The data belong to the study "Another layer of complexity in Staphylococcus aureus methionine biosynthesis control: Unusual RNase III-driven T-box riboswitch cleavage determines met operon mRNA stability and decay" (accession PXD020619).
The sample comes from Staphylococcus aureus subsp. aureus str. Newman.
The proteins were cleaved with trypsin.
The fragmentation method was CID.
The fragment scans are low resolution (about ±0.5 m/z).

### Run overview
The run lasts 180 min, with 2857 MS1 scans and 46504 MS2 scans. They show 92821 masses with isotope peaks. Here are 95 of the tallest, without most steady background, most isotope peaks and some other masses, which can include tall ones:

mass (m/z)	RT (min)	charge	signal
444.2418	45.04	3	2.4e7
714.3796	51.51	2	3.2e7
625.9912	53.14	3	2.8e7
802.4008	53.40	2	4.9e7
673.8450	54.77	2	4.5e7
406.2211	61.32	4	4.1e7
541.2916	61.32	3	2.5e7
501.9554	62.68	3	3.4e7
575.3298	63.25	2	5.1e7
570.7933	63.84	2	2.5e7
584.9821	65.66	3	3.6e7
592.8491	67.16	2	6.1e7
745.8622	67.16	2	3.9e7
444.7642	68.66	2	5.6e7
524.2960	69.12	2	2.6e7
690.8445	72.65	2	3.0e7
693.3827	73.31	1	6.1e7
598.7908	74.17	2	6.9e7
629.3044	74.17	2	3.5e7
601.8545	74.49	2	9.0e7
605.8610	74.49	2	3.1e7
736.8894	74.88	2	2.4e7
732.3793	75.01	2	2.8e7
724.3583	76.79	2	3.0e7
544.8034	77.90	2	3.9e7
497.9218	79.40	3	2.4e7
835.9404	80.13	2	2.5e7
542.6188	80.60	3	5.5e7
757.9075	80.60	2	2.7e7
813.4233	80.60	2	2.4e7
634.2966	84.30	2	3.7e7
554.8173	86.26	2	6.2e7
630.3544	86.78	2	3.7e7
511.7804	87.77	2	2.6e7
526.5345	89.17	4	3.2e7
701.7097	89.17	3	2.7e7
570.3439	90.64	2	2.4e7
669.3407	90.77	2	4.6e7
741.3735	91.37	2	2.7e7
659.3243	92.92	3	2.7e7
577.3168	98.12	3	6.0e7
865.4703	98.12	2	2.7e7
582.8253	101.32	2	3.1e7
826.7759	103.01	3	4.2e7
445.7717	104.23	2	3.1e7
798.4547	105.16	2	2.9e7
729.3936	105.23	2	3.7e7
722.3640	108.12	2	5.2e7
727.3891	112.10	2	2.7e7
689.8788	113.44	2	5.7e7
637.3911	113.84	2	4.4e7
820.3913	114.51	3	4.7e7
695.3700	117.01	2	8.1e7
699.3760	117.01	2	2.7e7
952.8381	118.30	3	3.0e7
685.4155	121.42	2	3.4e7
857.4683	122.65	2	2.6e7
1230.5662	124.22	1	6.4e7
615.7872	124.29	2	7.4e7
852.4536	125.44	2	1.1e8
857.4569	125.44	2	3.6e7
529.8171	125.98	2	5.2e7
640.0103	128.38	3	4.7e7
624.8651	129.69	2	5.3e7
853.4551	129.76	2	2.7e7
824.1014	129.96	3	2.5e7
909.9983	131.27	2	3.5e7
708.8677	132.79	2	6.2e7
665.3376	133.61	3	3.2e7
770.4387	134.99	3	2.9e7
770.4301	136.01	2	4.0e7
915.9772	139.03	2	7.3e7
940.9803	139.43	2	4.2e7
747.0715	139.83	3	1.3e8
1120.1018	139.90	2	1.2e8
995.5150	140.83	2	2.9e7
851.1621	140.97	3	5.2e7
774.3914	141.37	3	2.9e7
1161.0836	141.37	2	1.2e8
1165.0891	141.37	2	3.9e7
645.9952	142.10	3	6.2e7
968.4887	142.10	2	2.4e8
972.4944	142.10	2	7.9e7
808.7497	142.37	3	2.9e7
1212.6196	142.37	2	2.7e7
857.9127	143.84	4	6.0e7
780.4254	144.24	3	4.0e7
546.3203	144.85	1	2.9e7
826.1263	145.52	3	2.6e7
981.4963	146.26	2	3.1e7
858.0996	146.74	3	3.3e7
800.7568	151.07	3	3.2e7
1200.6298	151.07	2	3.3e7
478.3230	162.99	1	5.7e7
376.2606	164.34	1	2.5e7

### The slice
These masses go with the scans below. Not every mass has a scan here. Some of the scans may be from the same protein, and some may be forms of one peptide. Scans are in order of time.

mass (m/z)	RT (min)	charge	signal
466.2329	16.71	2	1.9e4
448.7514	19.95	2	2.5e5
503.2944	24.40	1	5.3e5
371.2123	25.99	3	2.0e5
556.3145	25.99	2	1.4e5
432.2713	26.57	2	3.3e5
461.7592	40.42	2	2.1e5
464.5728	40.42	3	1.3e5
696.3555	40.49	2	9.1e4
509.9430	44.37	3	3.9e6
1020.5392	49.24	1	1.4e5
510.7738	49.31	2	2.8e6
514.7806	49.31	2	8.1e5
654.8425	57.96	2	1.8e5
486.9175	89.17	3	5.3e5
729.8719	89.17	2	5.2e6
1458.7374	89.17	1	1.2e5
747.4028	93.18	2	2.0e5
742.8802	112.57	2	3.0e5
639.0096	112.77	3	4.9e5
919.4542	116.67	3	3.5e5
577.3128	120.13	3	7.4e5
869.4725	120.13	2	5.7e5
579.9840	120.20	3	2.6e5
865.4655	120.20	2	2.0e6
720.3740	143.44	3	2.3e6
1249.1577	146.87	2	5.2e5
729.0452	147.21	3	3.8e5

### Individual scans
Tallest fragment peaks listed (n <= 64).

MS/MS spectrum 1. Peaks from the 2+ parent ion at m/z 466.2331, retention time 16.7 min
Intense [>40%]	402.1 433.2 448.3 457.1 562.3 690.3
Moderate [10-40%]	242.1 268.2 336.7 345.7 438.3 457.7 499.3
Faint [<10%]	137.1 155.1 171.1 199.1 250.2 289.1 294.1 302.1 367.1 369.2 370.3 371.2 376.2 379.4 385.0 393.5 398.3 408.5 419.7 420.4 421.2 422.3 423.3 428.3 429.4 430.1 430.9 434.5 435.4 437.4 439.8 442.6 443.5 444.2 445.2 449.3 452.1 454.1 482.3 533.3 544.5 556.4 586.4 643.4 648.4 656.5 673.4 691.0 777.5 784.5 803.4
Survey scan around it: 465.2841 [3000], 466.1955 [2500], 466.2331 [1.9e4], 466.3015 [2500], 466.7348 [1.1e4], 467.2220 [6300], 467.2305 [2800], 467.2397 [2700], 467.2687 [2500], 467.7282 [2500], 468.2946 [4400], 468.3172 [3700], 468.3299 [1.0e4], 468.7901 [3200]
Proposed sequence: GAIQEGSNR - confident
Source protein: Pyruvate flavodoxin ferredoxin oxidoreductase, alpha subunit (porA, A0A0H3K8F3)
Annotated peaks: 242.1 b3; 336.7 y6-H2O^2; 345.7 y6^2; 370.3 b4; 376.2 y3; 393.5 y7-H2O^2; 402.1 y7^2; 433.2 y4; 457.1 precursor-H2O^2; 482.3 b5-NH3; 499.3 b5; 556.4 b6; 562.3 y5; 643.4 b7; 690.3 y6; 803.4 y7

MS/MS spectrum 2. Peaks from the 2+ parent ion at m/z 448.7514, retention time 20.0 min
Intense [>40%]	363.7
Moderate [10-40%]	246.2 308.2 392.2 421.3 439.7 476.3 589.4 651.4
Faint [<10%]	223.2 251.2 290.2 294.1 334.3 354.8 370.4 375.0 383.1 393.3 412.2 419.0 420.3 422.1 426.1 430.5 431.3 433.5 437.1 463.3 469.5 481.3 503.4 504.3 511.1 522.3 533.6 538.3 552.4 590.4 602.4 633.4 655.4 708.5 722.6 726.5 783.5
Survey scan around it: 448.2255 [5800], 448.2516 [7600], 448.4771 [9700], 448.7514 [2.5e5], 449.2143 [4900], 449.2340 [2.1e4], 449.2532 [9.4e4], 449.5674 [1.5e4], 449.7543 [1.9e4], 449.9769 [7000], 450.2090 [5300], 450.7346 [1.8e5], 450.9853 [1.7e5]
Proposed sequence: IGHITEAR - confident
Source protein: Pyridoxal 5'-phosphate synthase subunit PdxS (pdxS, A6QEH1)
Annotated peaks: 246.2 y2; 308.2 b3; 363.7 y6^2; 392.2 y7^2; 421.3 b4; 422.1 b4 M+1; 439.7 precursor-H2O^2; 476.3 y4; 522.3 b5; 589.4 y5; 590.4 y5 M+1; 633.4 b6-H2O; 651.4 b6; 783.5 y7

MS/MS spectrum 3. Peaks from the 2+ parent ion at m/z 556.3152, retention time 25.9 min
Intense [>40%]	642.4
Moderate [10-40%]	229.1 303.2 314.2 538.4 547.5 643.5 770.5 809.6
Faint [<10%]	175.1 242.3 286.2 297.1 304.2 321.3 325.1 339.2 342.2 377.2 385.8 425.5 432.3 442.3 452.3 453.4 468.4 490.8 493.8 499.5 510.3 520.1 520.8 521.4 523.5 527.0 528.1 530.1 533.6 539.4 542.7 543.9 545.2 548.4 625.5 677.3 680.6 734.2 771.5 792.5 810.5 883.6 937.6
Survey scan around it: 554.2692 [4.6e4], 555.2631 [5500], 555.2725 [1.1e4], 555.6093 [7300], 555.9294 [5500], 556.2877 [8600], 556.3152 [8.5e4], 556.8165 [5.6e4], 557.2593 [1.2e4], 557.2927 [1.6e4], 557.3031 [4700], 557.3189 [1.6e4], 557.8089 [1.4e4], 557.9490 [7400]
Proposed sequence: GGNLKPLEQR - confident
Source protein: Glutamyl endopeptidase (sspA, P0C1U8)
Annotated peaks: 229.1 b3; 303.2 y2; 314.2 a4; 342.2 b4; 385.8 y6^2; 453.4 b5-NH3; 499.5 y8^2; 528.1 y9^2; 547.5 precursor-H2O^2; 642.4 y5; 643.5 y5 M+1; 770.5 y6; 771.5 y6 M+1; 809.6 b8; 810.5 b8 M+1

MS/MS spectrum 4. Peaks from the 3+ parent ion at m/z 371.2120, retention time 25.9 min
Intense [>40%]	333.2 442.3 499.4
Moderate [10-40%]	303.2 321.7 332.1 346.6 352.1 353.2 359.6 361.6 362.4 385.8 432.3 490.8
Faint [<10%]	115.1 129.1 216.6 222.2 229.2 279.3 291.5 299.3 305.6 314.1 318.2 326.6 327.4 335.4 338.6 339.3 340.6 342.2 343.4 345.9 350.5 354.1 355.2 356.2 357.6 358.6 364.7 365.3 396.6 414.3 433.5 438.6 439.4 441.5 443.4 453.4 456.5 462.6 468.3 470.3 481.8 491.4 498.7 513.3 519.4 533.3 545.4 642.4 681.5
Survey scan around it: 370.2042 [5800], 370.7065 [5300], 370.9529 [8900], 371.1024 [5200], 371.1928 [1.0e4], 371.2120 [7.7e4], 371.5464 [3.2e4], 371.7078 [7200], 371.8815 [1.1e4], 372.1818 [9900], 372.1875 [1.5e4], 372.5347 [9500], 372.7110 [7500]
Same neutral mass as scan 3, at another charge and at about the same time. The peaks in common include that scan's b3, b4, y2, y5, y6^2 and y8^2.
Proposed sequence: GGNLKPLEQR - confident
Source protein: Glutamyl endopeptidase (sspA, P0C1U8)
Annotated peaks: 115.1 b2; 229.2 b3; 303.2 y2; 321.7 y5^2; 333.2 y8^3; 340.6 b7^2; 342.2 b4; 385.8 y6^2; 414.3 y3-H2O; 432.3 y3; 433.5 y3 M+1; 442.3 y7^2; 470.3 b5; 499.4 y8^2; 545.4 y4; 642.4 y5

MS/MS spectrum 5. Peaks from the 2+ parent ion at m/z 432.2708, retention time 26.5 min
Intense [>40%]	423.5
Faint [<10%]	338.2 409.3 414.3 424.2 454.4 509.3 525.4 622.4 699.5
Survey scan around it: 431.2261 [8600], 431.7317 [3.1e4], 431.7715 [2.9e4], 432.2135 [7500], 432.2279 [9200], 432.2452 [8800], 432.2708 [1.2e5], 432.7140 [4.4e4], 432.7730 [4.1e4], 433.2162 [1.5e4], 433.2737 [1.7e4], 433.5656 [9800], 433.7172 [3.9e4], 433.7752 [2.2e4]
Proposed sequence: LQLGIPGR[Label:13C(6)15N(4)] - possible
Source protein: ABC transporter domain-containing protein (Q5KTV0), if the peptide is right
Annotated peaks: 423.5 precursor-H2O^2; 525.4 b5

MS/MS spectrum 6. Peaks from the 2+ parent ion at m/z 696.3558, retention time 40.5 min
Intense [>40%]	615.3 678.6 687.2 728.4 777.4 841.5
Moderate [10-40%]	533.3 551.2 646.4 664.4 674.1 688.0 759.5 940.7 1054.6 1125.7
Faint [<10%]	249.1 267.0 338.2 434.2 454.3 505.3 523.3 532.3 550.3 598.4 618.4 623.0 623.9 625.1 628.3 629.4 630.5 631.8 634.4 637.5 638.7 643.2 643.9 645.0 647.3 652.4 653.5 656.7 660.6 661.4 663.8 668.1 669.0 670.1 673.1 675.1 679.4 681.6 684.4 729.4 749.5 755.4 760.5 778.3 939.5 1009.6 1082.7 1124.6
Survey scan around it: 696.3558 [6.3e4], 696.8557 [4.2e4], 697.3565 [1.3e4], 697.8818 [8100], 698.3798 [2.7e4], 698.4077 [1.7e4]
Proposed sequence: EHANVILPNNDR - confident
Source protein: Glutamyl endopeptidase (sspA, P0C1U8)
Annotated peaks: 249.1 b2-H2O; 338.2 b3; 434.2 b4-H2O; 523.3 a5; 533.3 b5-H2O; 551.2 b5; 598.4 y5-NH3; 615.3 y5; 646.4 b6-H2O; 664.4 b6; 687.2 precursor-H2O^2; 728.4 y6; 729.4 y6 M+1; 749.5 a7; 759.5 b7-H2O; 777.4 b7; 778.3 b7 M+1; 841.5 y7; 940.7 y8; 1054.6 y9; 1125.7 y10

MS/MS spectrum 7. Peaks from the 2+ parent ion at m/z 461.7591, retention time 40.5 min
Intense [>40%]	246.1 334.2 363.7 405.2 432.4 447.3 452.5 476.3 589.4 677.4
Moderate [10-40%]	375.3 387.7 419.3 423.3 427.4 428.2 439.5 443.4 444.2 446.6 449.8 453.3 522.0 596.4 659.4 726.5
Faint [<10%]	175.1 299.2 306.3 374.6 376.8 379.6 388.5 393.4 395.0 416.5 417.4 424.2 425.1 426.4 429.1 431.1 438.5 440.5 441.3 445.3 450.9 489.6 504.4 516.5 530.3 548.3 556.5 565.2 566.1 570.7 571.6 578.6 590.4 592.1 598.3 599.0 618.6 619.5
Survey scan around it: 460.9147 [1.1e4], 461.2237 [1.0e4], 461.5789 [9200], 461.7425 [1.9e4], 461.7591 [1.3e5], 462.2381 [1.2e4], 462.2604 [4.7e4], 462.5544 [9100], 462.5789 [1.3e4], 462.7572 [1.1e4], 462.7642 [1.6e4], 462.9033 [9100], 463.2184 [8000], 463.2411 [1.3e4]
Against scan 2, this peptide measures about 26.02 Da heavier. The peaks in common include that scan's y2, y4, y5 and y6^2. Shifted by that mass: that scan's b3 to 334.2, b4 to 447.3, b5 to 548.3, b6 to 677.4.
Proposed sequence: [Delta:H(2)C(2)]-IGHITEAR - likely
Source protein: Pyridoxal 5'-phosphate synthase subunit PdxS (pdxS, A6QEH1), if the peptide is right
Annotated peaks: 175.1 y1; 246.1 y2; 306.3 a3; 334.2 b3; 363.7 y6^2; 375.3 y3; 419.3 a4; 447.3 b4; 452.5 precursor-H2O^2; 476.3 y4; 530.3 b5-H2O; 548.3 b5; 589.4 y5; 590.4 y5 M+1; 659.4 b6-H2O; 677.4 b6; 726.5 y6

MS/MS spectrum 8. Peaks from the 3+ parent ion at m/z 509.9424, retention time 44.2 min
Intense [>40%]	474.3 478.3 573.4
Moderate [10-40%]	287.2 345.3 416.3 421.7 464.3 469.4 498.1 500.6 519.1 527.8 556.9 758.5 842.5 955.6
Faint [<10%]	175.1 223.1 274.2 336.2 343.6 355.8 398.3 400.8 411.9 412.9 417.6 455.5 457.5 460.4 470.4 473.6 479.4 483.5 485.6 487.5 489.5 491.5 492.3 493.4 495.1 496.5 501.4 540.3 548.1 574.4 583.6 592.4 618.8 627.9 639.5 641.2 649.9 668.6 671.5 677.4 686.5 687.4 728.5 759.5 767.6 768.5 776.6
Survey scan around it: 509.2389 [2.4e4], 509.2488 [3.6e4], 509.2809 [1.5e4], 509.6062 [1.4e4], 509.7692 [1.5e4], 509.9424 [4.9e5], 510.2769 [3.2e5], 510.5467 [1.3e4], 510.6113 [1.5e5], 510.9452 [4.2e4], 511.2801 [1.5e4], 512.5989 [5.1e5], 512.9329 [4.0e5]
Proposed sequence: TKGEPGTGNIVEAVR - confident
Source protein: Pyridoxal 5'-phosphate synthase subunit PdxS (pdxS, A6QEH1)
Annotated peaks: 175.1 y1; 274.2 y2; 287.2 b3; 336.2 b7^2; 345.3 y3; 398.3 b4-H2O; 400.8 y7^2; 416.3 b4; 421.7 b9^2; 469.4 b10-H2O^2; 474.3 y4; 478.3 b10^2; 519.1 b11-H2O^2; 527.8 b11^2; 556.9 y11^2; 573.4 y5; 574.4 y5 M+1; 592.4 b12^2; 627.9 b13^2; 649.9 y13^2; 671.5 b7; 677.4 b14^2; 686.5 y6; 687.4 y6 M+1; 728.5 b8; 842.5 b9; 955.6 b10

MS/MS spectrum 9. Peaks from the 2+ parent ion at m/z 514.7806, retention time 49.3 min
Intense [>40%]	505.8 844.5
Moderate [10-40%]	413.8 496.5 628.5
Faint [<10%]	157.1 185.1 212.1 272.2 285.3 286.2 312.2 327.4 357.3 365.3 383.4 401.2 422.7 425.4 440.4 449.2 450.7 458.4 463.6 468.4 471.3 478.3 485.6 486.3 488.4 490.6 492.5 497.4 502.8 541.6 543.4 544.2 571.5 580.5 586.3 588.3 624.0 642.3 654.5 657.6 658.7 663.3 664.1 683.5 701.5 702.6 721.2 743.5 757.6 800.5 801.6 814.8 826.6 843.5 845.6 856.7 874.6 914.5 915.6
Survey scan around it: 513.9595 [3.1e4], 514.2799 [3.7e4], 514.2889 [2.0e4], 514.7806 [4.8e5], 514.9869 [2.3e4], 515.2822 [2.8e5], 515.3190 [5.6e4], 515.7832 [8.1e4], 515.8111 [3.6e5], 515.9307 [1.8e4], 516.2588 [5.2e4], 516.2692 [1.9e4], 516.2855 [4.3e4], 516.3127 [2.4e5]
Proposed sequence: LASELGTAMK[Label:13C(6)15N(2)] - confident
Source protein: Pyridoxal 5'-phosphate synthase subunit PdxS (pdxS, A6QEH1)
Annotated peaks: 157.1 a2; 185.1 b2; 286.2 y2; 357.3 y3; 383.4 b4-H2O; 401.2 b4; 413.8 y8-H2O^2; 458.4 y4; 486.3 a5; 496.5 b5-H2O; 505.8 precursor-H2O^2; 543.4 a6; 628.5 y6; 743.5 b8; 757.6 y7; 826.6 y8-H2O; 844.5 y8; 845.6 y8 M+1; 856.7 b9-H2O; 874.6 b9; 915.6 y9

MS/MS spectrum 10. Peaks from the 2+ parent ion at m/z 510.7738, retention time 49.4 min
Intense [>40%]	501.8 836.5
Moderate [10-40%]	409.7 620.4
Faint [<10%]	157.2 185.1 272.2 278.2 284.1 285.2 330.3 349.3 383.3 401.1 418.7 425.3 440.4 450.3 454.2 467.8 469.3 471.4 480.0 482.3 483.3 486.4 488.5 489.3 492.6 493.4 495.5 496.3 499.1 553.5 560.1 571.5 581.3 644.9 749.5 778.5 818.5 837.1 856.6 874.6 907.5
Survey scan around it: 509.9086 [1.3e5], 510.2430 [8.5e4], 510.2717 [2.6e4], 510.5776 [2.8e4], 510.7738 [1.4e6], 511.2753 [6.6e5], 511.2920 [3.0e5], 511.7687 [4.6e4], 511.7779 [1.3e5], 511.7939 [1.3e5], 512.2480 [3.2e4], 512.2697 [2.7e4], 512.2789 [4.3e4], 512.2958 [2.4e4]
Relative to scan 9, this peptide measures about 8.01 Da lighter. Shared peaks include scan 9's b2 and b9. Shifted by that mass: scan 9's y2 to 278.2, y3 to 349.3, y4 to 450.3, y6 to 620.4, y7 to 749.5.
Proposed sequence: LASELGTAMK - confident
Source protein: Pyridoxal 5'-phosphate synthase subunit PdxS (pdxS, A6QEH1)
Annotated peaks: 157.2 a2; 185.1 b2; 278.2 y2; 349.3 y3; 383.3 b4-H2O; 409.7 y8-H2O^2; 418.7 y8^2; 450.3 y4; 454.2 y9^2; 486.4 a5; 489.3 y5-H2O; 496.3 b5-H2O; 501.8 precursor-H2O^2; 571.5 b6; 620.4 y6; 749.5 y7; 818.5 y8-H2O; 836.5 y8; 874.6 b9; 907.5 y9

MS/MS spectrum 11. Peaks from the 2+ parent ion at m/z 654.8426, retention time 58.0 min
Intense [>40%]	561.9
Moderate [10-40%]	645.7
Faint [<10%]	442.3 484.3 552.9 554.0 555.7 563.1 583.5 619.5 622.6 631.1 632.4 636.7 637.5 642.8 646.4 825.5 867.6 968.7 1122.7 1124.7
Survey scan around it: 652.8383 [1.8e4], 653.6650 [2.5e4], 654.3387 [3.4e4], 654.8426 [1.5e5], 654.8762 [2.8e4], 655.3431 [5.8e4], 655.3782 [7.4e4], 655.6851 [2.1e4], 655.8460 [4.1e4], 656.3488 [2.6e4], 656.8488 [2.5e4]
Proposed sequence: GEPGTGNIVEAVR[Label:13C(6)15N(4)] - confident
Source protein: Pyridoxal 5'-phosphate synthase subunit PdxS (pdxS, A6QEH1)
Annotated peaks: 552.9 y11-H2O^2; 561.9 y11^2; 583.5 y5; 645.7 precursor-H2O^2; 825.5 b9; 867.6 y8

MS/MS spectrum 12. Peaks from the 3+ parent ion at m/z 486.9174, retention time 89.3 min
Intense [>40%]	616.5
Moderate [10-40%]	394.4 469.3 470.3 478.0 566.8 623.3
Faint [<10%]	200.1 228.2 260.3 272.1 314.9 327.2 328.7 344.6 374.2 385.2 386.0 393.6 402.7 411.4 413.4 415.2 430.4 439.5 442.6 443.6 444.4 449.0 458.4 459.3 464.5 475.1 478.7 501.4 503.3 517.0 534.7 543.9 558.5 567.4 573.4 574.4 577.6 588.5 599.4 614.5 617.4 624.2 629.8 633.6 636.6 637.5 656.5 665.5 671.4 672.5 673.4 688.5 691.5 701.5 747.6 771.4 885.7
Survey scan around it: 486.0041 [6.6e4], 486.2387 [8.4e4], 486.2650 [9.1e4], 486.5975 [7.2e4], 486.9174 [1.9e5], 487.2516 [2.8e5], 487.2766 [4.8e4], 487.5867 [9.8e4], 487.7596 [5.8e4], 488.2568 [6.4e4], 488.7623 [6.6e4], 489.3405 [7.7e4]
Proposed sequence: GGVIMDVVNAEQAR - confident
Source protein: Pyridoxal 5'-phosphate synthase subunit PdxS (pdxS, A6QEH1)
Annotated peaks: 327.2 b4; 374.2 y3; 394.4 y7^2; 458.4 b5; 503.3 y4; 566.8 y10^2; 573.4 b6; 574.4 y5; 623.3 y11^2; 672.5 b7; 673.4 b7 M+1; 688.5 y6; 771.4 b8

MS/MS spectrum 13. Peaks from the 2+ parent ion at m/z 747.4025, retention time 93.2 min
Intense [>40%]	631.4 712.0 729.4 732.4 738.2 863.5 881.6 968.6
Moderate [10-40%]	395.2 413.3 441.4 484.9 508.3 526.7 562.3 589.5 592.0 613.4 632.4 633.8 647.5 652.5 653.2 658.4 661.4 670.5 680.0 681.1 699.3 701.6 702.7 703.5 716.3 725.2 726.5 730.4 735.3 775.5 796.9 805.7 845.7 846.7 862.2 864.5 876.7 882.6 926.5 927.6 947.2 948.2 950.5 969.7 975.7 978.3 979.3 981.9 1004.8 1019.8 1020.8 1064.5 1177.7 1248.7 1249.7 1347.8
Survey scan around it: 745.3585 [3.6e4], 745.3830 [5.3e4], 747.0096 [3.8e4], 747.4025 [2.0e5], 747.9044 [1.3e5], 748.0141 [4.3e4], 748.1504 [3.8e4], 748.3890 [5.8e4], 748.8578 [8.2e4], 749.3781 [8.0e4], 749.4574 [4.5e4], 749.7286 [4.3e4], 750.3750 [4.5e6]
Proposed sequence: [Gln->pyro-Glu]-QAETLSHLSNLAVK - confident
Source protein: Uncharacterized protein (NWMN_0369, A0A0H3K690)
Annotated peaks: 395.2 b4-H2O; 413.3 b4; 441.4 y8^2; 484.9 y9^2; 508.3 b5-H2O; 589.5 b11^2; 592.0 y11^2; 613.4 b6 or y6-H2O; 631.4 y6; 632.4 y6 M+1; 726.5 y7-H2O; 732.4 b7-H2O; 738.2 precursor-H2O^2; 863.5 b8; 881.6 y8; 882.6 y8 M+1; 950.5 b9; 968.6 y9; 969.7 y9 M+1; 1064.5 b10; 1177.7 b11; 1248.7 b12; 1249.7 b12 M+1; 1347.8 b13

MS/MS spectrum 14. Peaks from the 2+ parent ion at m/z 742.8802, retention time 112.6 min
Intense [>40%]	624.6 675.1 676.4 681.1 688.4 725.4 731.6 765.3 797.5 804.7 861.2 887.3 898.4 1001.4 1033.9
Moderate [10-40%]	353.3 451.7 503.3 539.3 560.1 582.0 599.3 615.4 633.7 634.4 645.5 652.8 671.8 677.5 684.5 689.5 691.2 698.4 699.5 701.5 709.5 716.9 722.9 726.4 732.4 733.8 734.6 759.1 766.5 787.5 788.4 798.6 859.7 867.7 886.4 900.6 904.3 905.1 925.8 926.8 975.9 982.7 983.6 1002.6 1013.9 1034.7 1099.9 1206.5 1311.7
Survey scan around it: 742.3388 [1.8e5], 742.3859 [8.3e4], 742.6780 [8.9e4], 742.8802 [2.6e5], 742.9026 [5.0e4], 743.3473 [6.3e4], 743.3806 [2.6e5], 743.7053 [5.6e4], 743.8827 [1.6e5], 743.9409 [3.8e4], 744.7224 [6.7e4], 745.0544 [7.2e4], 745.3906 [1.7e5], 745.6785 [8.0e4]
Relative to scan 12, this peptide measures about 26.02 Da heavier. The peaks in common include scan 12's y4 and y6. Shifted by that mass: that scan's b4 to 353.3, b6 to 599.3, b7 to 698.4, b8 to 797.5.
Proposed sequence: [Delta:H(2)C(2)]-GGVIMDVVNAEQAR - probable
Source protein: Pyridoxal 5'-phosphate synthase subunit PdxS (pdxS, A6QEH1)
Annotated peaks: 353.3 b4; 503.3 y4; 599.3 b6; 688.4 y6; 689.5 y6 M+1; 698.4 b7; 701.5 y13^2; 733.8 precursor-H2O^2; 787.5 y7; 797.5 b8; 798.6 b8 M+1

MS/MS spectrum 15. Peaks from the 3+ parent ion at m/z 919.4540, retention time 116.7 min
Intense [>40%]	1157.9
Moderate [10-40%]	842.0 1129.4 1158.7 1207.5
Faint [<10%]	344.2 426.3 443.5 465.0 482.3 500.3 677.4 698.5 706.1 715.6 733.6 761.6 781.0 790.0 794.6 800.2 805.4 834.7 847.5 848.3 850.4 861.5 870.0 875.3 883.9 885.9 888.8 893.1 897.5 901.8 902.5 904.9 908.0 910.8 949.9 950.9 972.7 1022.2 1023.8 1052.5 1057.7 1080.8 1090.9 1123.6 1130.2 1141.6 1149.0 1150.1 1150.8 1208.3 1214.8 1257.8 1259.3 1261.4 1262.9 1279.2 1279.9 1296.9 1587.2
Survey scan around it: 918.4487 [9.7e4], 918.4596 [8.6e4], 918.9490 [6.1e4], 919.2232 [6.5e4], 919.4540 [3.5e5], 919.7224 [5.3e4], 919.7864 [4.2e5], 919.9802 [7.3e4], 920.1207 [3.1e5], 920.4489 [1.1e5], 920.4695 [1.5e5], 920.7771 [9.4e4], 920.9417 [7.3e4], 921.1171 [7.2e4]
Proposed sequence: SGAQVGPNFEGINSEVLEYDEVFKK - probable
Source protein: Formate acetyltransferase (pflB, Q99WZ7)
Annotated peaks: 344.2 b4; 426.3 b5-NH3; 500.3 b6; 885.9 y15^2; 949.9 y16^2; 1023.8 y17^2; 1057.7 y8; 1129.4 y19^2; 1157.9 y20^2; 1207.5 y21^2; 1296.9 b24-H2O^2

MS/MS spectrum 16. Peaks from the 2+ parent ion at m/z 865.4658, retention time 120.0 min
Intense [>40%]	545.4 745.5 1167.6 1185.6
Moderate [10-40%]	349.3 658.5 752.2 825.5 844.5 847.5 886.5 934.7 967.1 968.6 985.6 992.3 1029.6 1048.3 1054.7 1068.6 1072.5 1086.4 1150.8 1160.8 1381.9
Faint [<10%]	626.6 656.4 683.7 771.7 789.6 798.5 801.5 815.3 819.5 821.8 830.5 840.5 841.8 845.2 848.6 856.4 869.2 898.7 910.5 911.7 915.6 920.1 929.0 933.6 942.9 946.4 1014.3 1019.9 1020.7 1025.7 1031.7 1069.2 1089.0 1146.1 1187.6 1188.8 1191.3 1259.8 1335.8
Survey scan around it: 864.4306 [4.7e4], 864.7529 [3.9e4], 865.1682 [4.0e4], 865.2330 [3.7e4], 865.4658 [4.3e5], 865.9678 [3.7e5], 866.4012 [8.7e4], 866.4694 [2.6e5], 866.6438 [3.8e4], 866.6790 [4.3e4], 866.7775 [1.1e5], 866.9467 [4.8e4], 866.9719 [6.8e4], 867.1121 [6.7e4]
Proposed sequence: IVEEVMNAVSIPVMAK - confident
Source protein: Pyridoxal 5'-phosphate synthase subunit PdxS (pdxS, A6QEH1)
Annotated peaks: 349.3 y3; 545.4 y5; 658.5 y6; 745.5 y7; 798.5 b7-NH3; 844.5 y8; 886.5 b8; 915.6 y9; 968.6 b9-NH3; 985.6 b9; 1029.6 y10; 1072.5 b10; 1160.8 y11; 1167.6 b11-H2O; 1185.6 b11; 1259.8 y12; 1381.9 b13

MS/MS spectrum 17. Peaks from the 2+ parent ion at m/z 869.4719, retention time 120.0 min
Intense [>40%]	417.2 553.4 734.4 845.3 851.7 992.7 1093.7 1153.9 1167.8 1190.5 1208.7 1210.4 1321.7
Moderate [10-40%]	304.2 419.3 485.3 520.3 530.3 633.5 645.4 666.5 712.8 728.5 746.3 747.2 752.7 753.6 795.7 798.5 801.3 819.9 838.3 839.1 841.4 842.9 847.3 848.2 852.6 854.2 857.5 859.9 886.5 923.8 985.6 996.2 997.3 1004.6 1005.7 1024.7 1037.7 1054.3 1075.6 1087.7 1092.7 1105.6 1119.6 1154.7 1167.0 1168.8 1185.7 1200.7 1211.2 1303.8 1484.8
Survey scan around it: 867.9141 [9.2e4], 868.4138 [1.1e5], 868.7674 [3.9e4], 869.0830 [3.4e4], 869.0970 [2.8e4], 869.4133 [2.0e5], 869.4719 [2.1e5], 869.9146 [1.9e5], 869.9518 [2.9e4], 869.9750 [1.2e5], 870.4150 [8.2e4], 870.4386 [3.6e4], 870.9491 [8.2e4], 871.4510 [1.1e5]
Against scan 16, the neutral mass is about 8.01 Da heavier. The peaks in common include scan 16's b8, b9 and b11. Moved by the same mass: that scan's y5 to 553.4, y6 to 666.5, y7 to 753.6, y9 to 923.8, y10 to 1037.7.
Proposed sequence: IVEEVMNAVSIPVMAK[Label:13C(6)15N(2)] - probable
Source protein: Pyridoxal 5'-phosphate synthase subunit PdxS (pdxS, A6QEH1)
Annotated peaks: 553.4 y5; 666.5 y6; 753.6 y7; 798.5 b7-NH3; 886.5 b8; 923.8 y9; 985.6 b9; 1037.7 y10; 1167.8 b11-H2O; 1185.7 b11

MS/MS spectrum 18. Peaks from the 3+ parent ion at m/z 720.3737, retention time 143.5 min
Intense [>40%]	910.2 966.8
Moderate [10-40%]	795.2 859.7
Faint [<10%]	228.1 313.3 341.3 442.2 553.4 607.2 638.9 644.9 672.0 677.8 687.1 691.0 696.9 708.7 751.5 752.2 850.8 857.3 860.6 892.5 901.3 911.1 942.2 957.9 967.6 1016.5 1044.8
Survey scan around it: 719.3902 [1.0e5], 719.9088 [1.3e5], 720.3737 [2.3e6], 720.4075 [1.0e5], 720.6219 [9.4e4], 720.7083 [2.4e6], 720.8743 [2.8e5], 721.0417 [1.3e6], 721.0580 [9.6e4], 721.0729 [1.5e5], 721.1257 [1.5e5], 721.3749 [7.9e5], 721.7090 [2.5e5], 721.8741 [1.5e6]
Proposed sequence: AGVITESEVQEIIDHFIMK - probable
Source protein: Formate acetyltransferase (pflB, Q99WZ7)
Annotated peaks: 228.1 b3; 442.2 b5; 644.9 y16^3; 687.1 y11^2; 795.2 y13^2; 859.7 y14^2; 910.2 y15^2; 966.8 y16^2; 1016.5 y8

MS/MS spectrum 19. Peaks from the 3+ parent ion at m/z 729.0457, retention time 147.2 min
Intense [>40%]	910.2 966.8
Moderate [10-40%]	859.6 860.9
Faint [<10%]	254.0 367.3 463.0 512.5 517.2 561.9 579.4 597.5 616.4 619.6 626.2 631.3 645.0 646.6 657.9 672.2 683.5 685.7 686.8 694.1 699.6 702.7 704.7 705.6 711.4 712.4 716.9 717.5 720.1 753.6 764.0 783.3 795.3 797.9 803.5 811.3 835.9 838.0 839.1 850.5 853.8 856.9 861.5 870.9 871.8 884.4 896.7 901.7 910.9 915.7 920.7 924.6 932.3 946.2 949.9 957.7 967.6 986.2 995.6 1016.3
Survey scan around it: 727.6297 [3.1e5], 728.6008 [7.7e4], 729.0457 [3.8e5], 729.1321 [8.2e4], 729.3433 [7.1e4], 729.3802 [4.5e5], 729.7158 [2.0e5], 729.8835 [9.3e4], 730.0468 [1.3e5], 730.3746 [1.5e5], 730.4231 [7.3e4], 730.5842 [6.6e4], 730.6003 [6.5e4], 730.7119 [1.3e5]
Proposed sequence: [Delta:H(2)C(2)]-AGVITESEVQEIIDHFIMK - unlikely
Source protein: Formate acetyltransferase (pflB, Q99WZ7), if the peptide is right
Annotated peaks: 254.0 b3; 367.3 b4; 686.8 y11^2; 795.3 b8-H2O or y13^2; 859.6 y14^2; 910.2 y15^2; 966.8 y16^2; 1016.3 y8 or y17^2

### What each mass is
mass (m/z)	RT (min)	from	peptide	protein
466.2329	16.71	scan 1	GAIQEGSNR	porA
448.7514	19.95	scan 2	IGHITEAR	pdxS
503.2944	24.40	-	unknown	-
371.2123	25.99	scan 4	GGNLKPLEQR	sspA
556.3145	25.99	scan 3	GGNLKPLEQR	sspA
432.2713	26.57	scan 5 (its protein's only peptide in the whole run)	LQLGIPGR[Label:13C(6)15N(4)] (only a guess)	ABC transporter domain-containing protein (Q5KTV0), if the peptide is right (rests on one peptide)
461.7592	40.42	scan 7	[Delta:H(2)C(2)]-IGHITEAR (uncertain)	pdxS, if the peptide is right
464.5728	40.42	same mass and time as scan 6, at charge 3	EHANVILPNNDR	sspA
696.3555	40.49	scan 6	EHANVILPNNDR	sspA
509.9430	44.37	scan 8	TKGEPGTGNIVEAVR	pdxS
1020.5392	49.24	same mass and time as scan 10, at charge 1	LASELGTAMK	pdxS
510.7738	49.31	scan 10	LASELGTAMK	pdxS
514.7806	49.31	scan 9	LASELGTAMK[Label:13C(6)15N(2)]	pdxS
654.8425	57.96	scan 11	GEPGTGNIVEAVR[Label:13C(6)15N(4)]	pdxS
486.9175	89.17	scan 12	GGVIMDVVNAEQAR	pdxS
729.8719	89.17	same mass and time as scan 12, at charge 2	GGVIMDVVNAEQAR	pdxS
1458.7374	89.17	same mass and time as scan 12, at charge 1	GGVIMDVVNAEQAR	pdxS
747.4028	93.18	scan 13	[Gln->pyro-Glu]-QAETLSHLSNLAVK	Uncharacterized protein (A0A0H3K690)
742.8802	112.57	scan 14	[Delta:H(2)C(2)]-GGVIMDVVNAEQAR	pdxS
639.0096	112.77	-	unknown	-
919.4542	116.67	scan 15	SGAQVGPNFEGINSEVLEYDEVFKK	pflB
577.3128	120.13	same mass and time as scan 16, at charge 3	IVEEVMNAVSIPVMAK	pdxS
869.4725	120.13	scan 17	IVEEVMNAVSIPVMAK[Label:13C(6)15N(2)]	pdxS
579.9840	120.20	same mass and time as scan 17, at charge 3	IVEEVMNAVSIPVMAK[Label:13C(6)15N(2)]	pdxS
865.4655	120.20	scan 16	IVEEVMNAVSIPVMAK	pdxS
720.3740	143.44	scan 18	AGVITESEVQEIIDHFIMK	pflB
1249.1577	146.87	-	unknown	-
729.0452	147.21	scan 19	[Delta:H(2)C(2)]-AGVITESEVQEIIDHFIMK (only a guess)	pflB, if the peptide is right

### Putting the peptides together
- Scans 2, 8, 9, 10, 11, 12, 14, 16 and 17: 6 peptides of Pyridoxal 5'-phosphate synthase subunit PdxS (pdxS, A6QEH1). These scans cover residues 20-33, 67-82, 85-92, 149-163 and 268-277 of its 295 residues. Scan 7 may belong here too.
- Scans 3, 4 and 6: 2 peptides of Glutamyl endopeptidase (sspA, P0C1U8). These scans cover residues 55-76 of its 336 residues.
- Scans 15 and 18: 2 peptides of Formate acetyltransferase (pflB, Q99WZ7). These scans cover residues 289-307 and 449-473 of its 749 residues. Scan 19 may belong here too.